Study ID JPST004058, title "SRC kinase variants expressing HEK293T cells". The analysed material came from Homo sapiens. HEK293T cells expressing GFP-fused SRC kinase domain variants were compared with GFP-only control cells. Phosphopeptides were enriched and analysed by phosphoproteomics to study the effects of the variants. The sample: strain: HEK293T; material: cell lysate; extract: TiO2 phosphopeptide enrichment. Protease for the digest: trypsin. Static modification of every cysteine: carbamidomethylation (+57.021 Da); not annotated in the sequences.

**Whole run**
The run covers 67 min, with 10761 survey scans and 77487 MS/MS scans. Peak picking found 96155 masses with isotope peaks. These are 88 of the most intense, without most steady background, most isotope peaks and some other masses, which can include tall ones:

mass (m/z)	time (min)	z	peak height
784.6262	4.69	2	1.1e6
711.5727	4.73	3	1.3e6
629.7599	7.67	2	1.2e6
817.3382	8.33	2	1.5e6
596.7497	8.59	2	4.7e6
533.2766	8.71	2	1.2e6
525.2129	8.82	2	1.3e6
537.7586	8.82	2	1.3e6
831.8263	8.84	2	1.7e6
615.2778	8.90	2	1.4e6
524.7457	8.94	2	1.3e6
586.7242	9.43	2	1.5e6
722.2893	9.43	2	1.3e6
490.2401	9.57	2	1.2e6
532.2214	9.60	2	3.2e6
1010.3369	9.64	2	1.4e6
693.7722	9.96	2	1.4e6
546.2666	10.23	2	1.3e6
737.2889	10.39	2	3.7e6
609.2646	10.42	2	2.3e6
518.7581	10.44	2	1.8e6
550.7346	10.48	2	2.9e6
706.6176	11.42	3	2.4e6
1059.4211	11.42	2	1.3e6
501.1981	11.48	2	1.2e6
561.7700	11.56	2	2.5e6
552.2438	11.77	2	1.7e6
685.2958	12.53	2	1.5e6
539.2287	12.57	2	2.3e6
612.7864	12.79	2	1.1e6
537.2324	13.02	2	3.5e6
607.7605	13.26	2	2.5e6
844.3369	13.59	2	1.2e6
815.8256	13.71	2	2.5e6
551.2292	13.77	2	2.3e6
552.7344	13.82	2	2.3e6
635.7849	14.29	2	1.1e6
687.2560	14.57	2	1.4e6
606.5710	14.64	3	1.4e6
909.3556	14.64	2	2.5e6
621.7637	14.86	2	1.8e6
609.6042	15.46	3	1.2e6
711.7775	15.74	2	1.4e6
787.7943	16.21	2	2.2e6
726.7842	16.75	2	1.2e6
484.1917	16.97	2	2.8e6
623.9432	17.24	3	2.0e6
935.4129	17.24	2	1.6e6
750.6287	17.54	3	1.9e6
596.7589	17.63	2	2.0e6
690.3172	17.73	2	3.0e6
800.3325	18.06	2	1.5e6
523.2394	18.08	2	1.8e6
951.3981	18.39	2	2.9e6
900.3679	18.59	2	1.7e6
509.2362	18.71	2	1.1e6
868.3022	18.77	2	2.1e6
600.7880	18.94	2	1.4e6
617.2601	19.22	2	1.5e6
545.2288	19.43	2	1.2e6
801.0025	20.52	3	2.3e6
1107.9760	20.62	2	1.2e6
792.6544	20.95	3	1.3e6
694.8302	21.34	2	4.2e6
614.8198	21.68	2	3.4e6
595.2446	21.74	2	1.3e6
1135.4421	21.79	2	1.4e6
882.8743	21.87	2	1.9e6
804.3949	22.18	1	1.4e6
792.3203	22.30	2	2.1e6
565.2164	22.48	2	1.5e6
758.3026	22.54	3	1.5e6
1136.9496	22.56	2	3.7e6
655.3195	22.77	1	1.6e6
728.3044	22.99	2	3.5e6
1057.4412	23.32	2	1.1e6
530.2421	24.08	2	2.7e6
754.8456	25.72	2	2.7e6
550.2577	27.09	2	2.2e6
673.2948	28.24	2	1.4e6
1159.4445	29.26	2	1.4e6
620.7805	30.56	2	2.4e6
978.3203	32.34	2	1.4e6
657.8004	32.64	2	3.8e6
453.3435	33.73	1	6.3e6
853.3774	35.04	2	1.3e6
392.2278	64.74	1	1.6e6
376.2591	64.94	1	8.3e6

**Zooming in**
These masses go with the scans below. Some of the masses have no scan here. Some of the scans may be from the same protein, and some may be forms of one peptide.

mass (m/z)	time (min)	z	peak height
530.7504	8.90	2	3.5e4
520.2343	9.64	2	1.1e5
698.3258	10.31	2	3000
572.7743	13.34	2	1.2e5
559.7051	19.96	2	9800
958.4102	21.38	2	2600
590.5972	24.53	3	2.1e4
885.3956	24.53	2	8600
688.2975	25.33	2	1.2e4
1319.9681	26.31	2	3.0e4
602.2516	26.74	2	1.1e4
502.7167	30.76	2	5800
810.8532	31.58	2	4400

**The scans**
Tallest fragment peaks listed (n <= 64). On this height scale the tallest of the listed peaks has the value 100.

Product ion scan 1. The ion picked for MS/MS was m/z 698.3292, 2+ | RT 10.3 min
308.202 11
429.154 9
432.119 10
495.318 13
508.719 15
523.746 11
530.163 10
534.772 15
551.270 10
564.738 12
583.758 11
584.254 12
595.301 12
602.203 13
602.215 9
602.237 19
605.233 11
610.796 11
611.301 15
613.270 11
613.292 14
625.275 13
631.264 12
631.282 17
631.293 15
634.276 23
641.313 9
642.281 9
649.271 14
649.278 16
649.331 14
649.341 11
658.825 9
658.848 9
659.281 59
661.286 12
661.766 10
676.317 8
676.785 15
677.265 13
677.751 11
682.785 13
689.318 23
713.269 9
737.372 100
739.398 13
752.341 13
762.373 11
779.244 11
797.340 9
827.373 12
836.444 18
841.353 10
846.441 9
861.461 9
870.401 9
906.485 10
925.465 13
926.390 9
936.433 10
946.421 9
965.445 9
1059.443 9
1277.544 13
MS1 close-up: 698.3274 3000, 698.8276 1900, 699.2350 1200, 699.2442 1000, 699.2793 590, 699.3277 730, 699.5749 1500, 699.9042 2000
Explained peaks:
432.119 → int(TY(+79.97)S)
551.270 → y4-H2O+
583.758 → y9++
584.254 → y9++ iso1
625.275 → y10-H2O++
634.276 → y10++
649.331 → precursor-H3PO4++
659.281 → b5+
689.318 → precursor-H2O++
737.372 → y6+
827.373 → b7+
836.444 → y7+
946.421 → b8-H2O+
Proposed peptide: KTY(+79.97)SVPAHQER [very likely]
Protein: Holocytochrome c-type synthase (HCCS, P53701)

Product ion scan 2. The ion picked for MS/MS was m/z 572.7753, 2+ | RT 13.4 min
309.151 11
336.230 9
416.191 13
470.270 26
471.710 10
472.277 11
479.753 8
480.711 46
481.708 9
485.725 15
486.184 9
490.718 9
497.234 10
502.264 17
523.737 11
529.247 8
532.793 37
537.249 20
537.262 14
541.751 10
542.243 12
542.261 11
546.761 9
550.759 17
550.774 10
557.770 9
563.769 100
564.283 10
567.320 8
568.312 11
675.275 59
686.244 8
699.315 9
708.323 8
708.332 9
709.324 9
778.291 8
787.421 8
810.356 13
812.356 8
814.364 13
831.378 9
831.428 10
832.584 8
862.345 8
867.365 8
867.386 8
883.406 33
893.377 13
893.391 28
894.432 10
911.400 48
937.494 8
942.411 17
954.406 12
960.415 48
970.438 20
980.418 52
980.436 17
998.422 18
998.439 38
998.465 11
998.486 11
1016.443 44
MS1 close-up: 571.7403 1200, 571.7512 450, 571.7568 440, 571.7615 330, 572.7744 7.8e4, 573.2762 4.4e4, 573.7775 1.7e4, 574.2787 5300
Explained peaks:
416.191 → y6++
470.270 → b4+
471.710 → y7-H2O++
480.711 → y7++
490.718 → b8-H2O++
537.249 → y8++
563.769 → precursor-H2O++
567.320 → b5+
675.275 → y5+
810.356 → b6+
814.364 → y6-NH3+
831.378 → y6+
883.406 → a7+
893.391 → b7-H2O+
911.400 → b7+
942.411 → y7-H2O+
960.415 → y7+
970.438 → a8+
980.418 → b8-H2O+
998.439 → b8+
Proposed peptide: ALERPY(+79.97)TSK [near certain]
Protein: N-acetylneuraminate-9-phosphate synthase (NANS, Q9NR45)

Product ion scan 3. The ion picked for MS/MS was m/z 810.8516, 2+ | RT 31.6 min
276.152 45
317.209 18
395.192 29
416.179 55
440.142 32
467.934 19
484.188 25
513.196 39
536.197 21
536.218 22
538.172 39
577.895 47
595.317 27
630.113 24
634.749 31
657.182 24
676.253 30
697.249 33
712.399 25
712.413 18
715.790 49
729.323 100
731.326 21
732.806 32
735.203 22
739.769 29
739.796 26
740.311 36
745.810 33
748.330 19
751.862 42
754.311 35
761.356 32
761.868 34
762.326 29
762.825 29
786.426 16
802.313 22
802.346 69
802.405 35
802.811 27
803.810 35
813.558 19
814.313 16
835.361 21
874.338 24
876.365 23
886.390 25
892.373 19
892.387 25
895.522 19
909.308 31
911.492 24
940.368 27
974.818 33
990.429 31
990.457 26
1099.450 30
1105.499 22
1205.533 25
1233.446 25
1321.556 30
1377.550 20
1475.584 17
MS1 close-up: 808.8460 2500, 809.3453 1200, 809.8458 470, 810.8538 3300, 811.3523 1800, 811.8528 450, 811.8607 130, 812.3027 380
Explained peaks:
276.152 → y2+
416.179 → b5+
729.323 → y5+
732.806 → y12++
761.868 → precursor-H3PO4++
802.346 → precursor-NH3++
892.373 → b9+
990.429 → y7+
1205.533 → y9+
1377.550 → y11+
Proposed peptide: VGSGDTNNFPY(+79.97)LEK [very likely]
Protein: N-acetylneuraminate-9-phosphate synthase (NANS, Q9NR45)

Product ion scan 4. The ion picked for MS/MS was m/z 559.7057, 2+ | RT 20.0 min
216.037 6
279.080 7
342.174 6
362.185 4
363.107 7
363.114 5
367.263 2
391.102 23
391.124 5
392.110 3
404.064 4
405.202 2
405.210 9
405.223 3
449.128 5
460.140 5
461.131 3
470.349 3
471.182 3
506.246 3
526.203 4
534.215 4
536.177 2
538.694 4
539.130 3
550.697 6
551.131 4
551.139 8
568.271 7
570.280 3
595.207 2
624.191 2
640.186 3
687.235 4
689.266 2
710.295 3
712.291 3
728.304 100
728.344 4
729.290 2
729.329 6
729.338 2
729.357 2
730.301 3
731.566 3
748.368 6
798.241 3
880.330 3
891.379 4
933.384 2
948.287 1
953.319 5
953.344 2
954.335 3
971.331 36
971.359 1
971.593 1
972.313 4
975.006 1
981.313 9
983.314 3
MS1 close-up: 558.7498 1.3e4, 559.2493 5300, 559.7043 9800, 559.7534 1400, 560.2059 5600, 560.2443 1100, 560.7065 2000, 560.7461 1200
Explained peaks:
363.114 → a2+
391.102 → b2+
405.210 → y3+
550.697 → precursor-H2O++
551.139 → b3+
568.271 → y4+
710.295 → y5-H2O+
728.304 → y5+
953.319 → y6-H2O+
971.331 → y6+
Proposed peptide: FY(+79.97)CYTER [very likely]
Protein: Ribonuclease P protein subunit p21 (RPP21, Q9H633)

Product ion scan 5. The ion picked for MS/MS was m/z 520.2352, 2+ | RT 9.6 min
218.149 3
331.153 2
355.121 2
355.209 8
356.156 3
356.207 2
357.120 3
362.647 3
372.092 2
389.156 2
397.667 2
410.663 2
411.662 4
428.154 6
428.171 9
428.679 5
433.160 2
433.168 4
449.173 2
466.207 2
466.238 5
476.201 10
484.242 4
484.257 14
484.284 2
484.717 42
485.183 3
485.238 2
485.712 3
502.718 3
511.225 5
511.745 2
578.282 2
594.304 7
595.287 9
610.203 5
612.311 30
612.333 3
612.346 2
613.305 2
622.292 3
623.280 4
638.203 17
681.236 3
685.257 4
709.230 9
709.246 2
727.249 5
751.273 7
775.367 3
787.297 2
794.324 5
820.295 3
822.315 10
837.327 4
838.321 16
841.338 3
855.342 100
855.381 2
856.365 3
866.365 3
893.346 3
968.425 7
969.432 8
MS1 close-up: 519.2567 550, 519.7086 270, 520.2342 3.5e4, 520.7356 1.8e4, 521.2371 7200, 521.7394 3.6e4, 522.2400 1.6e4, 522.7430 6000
Explained peaks:
218.149 → y2+
355.209 → y3+
357.120 → int(LY(+79.97))
372.092 → int(Y(+79.97)Q)
411.662 → b6++
428.154 → b3+
428.171 → y6++
466.207 → int(QEHA)
466.238 → y4-H2O+
476.201 → y7-NH3++
484.257 → y4+
484.717 → y7++
511.225 → precursor-H2O++
594.304 → y5-H2O+
595.287 → y5-NH3+
612.311 → y5+
685.257 → b5+
794.324 → a6+
822.315 → b6+
837.327 → y6-H2O+
838.321 → y6-NH3+
855.342 → y6+
893.346 → b7+
968.425 → y7+
969.432 → y7+ iso1
Proposed peptide: ALY(+79.97)QEHAK [near certain]
Protein: PAX3- and PAX7-binding protein 1 (PAXBP1, Q9Y5B6)

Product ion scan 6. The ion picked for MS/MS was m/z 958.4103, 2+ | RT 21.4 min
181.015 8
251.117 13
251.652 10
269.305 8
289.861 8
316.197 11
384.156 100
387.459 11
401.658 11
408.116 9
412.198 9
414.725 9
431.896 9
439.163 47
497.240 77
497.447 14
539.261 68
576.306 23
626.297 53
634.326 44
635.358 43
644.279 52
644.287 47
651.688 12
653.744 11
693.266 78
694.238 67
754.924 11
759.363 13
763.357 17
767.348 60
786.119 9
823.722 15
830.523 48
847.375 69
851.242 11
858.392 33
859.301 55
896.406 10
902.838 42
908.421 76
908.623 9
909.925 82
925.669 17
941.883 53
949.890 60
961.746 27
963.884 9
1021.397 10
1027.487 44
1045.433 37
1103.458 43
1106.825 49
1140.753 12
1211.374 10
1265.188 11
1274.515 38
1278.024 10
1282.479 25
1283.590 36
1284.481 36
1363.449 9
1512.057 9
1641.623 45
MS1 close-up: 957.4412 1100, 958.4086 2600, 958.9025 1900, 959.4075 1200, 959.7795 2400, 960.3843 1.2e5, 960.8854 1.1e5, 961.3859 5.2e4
Explained peaks:
539.261 → b5+
626.297 → b6+
634.326 → y5+
763.357 → y6+
847.375 → y7-NH3+
949.890 → precursor-NH3++
1282.479 → b12+
1641.623 → b15+
Proposed peptide: HSLNSSS(+79.97)ASTTEPDFQK [toss-up]; alternatively HSLNSSSAS(+79.97)TTEPDFQK [long shot]; alternatively HSLNSS(+79.97)SASTTEPDFQK [long shot]
The peaks do not settle the modification site.
Protein: Leucine-rich PPR motif-containing protein, mitochondrial (LRPPRC, P42704), if the peptide is right

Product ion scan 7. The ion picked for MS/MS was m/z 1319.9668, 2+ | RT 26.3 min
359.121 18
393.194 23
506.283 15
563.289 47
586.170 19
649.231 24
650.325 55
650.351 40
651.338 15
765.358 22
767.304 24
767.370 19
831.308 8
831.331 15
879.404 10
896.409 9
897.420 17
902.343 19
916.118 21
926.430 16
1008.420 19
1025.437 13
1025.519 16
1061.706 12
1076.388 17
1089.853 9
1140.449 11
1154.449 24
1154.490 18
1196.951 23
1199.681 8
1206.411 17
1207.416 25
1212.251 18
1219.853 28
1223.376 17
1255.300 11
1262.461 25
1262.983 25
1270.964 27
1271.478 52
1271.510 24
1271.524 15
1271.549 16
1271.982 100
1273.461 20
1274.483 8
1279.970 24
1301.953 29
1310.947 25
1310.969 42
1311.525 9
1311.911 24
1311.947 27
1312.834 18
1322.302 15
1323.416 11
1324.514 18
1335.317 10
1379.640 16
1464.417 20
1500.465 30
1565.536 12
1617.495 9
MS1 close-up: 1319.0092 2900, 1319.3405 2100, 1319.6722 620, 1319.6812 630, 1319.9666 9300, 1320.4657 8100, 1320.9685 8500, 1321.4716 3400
Explained peaks:
359.121 → int(DQD)
506.283 → y4+
563.289 → y5+
650.325 → y6+
765.358 → y7+
831.308 → b7+
896.409 → y8+
1008.420 → y9-NH3+
1025.437 → y9+
1140.449 → y10+
1223.376 → b10-H2O+
1270.964 → precursor-H3PO4++
1310.969 → precursor-H2O++
1565.536 → y13+
Proposed peptide: EVDQDDEENS(+79.97)EEDEMDSGTMVR [very likely]
Protein: Serine/threonine-protein kinase 4 (STK4, Q13043)

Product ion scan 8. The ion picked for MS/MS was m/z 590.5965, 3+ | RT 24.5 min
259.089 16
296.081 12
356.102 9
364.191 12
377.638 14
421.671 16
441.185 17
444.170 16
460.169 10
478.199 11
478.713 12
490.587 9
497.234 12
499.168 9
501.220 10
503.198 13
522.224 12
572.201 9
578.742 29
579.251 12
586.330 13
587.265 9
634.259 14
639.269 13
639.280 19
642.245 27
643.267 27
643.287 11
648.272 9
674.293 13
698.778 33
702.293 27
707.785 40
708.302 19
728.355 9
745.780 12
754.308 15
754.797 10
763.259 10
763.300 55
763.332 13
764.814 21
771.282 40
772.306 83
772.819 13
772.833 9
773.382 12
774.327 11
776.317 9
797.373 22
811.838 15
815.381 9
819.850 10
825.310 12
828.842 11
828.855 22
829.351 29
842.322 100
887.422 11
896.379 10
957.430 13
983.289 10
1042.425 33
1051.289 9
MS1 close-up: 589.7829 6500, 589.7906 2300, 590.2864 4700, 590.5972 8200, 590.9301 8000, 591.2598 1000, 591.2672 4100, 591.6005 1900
Explained peaks:
377.638 → y5-NH3++
421.671 → y6++
460.169 → int(EENS)
478.199 → y7++
501.220 → int(LEEE)
578.742 → y9++
634.259 → y10-H2O++
642.245 → y4+
643.267 → y10++
698.778 → y11-H2O++
707.785 → y11++
728.355 → b6+
763.300 → y12-H2O++
771.282 → y5+
772.306 → y12++
797.373 → b7-H2O+
815.381 → b7+
819.850 → y13-H2O++
828.855 → y13++
829.351 → y13++ iso1
842.322 → y6+
1042.425 → y8+
Proposed peptide: ILEEENSLAEY(+79.97)HSR [near certain]
Protein: Activating signal cointegrator 1 (TRIP4, Q15650)

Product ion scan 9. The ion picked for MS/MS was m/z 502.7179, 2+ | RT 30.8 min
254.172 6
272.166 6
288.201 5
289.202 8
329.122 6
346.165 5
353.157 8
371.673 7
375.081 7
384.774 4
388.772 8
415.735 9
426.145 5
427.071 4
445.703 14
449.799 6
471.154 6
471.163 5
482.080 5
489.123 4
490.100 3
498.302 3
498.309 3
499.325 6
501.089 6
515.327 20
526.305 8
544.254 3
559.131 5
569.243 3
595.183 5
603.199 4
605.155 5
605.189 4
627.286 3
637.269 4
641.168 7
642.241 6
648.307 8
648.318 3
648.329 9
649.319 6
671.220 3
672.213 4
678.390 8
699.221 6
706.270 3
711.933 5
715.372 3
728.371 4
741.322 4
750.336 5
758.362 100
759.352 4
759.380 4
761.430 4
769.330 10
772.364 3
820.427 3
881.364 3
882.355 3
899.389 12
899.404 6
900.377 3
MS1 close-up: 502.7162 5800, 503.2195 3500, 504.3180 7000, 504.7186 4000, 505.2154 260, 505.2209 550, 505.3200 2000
Explained peaks:
288.201 → y2+
471.163 → int(Y(+79.97)NI)
489.123 → int(MY(+79.97)N)
490.100 → b3+
498.302 → y4-NH3+
515.327 → y4+
699.221 → b5-H2O+
741.322 → y5-NH3+
758.362 → y5+
Proposed peptide: DMY(+79.97)NIIR [very likely]
Protein: Holocytochrome c-type synthase (HCCS, P53701)

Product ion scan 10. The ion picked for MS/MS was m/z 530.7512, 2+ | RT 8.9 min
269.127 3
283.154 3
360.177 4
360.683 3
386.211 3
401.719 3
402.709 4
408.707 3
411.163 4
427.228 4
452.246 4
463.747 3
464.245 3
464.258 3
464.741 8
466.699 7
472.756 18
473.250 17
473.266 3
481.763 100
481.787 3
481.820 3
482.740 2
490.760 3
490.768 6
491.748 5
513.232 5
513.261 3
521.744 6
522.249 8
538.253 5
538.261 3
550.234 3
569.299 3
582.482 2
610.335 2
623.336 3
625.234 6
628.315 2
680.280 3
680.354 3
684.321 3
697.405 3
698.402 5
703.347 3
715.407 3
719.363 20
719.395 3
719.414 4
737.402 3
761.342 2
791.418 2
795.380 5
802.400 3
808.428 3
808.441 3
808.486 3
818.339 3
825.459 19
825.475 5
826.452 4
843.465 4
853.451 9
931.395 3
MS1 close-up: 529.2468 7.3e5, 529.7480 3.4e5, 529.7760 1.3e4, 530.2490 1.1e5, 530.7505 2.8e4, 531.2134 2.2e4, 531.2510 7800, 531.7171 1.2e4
Explained peaks:
269.127 → b4++
360.177 → b6-H3PO4++
408.707 → b7-H3PO4++
411.163 → y3+
481.763 → precursor-H3PO4++
521.744 → precursor-H2O++
680.354 → y5+
697.405 → y6-H3PO4+
719.363 → b6-H3PO4+
795.380 → y6+
825.459 → y7-H3PO4+
Proposed peptide: HQDRLS(+79.97)PK [near certain]
Protein: Isoform 2 of Coiled-coil domain-containing protein 50 (CCDC50, Q8IVM0-2)

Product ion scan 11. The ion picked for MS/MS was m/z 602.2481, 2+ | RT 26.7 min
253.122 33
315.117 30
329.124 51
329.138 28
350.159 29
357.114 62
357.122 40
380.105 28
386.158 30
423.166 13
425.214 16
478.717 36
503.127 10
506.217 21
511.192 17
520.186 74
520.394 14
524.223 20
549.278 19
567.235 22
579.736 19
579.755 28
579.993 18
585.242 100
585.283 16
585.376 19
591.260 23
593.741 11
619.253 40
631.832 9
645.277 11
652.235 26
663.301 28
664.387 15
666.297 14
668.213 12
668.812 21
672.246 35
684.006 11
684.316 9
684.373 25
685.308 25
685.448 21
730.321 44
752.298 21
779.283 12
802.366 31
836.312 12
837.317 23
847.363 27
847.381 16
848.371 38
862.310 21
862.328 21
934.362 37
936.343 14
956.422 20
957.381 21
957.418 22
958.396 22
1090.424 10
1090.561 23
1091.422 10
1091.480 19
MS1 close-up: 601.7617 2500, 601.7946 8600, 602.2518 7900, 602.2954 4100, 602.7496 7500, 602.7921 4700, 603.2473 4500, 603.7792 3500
Explained peaks:
329.124 → a2+
357.122 → b2+
425.214 → y4+
520.186 → b3+
567.235 → y5-H2O+
585.242 → y5+
591.260 → a4+
593.741 → precursor-NH3++
619.253 → b4+
666.297 → y6-H2O+
684.316 → y6+
779.283 → b5+
847.381 → y7+
862.328 → b6-H2O+
1090.424 → y8+
1091.422 → y8+ iso1
Proposed peptide: LY(+79.97)YVCTAPH [near certain]
Protein: DNA-directed RNA polymerase II subunit RPB9 (POLR2I, P36954)

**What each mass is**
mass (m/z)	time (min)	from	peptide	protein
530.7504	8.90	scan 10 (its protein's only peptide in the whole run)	HQDRLS(+79.97)PK	CCDC50 (rests on one peptide)
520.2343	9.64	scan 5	ALY(+79.97)QEHAK	PAXBP1
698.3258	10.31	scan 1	KTY(+79.97)SVPAHQER	HCCS
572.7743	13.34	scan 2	ALERPY(+79.97)TSK	NANS
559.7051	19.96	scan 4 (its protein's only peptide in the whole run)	FY(+79.97)CYTER	RPP21 (rests on one peptide)
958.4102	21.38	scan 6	HSLNSSS(+79.97)ASTTEPDFQK (only a guess)	LRPPRC, if the peptide is right
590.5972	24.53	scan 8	ILEEENSLAEY(+79.97)HSR	TRIP4
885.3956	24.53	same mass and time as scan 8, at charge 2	ILEEENSLAEY(+79.97)HSR	TRIP4
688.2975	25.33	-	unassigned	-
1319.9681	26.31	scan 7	EVDQDDEENS(+79.97)EEDEMDSGTMVR	STK4
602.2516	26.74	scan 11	LY(+79.97)YVCTAPH	POLR2I
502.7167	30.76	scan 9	DMY(+79.97)NIIR	HCCS
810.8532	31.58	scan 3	VGSGDTNNFPY(+79.97)LEK	NANS

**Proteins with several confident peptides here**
- Scans 1 and 9: 2 peptides of Holocytochrome c-type synthase (HCCS, P53701). These scans cover residues 49-59 and 146-152 of its 268 residues.
- Scans 2 and 3: 2 peptides of N-acetylneuraminate-9-phosphate synthase (NANS, Q9NR45). These scans cover residues 66-74 and 132-145 of its 359 residues.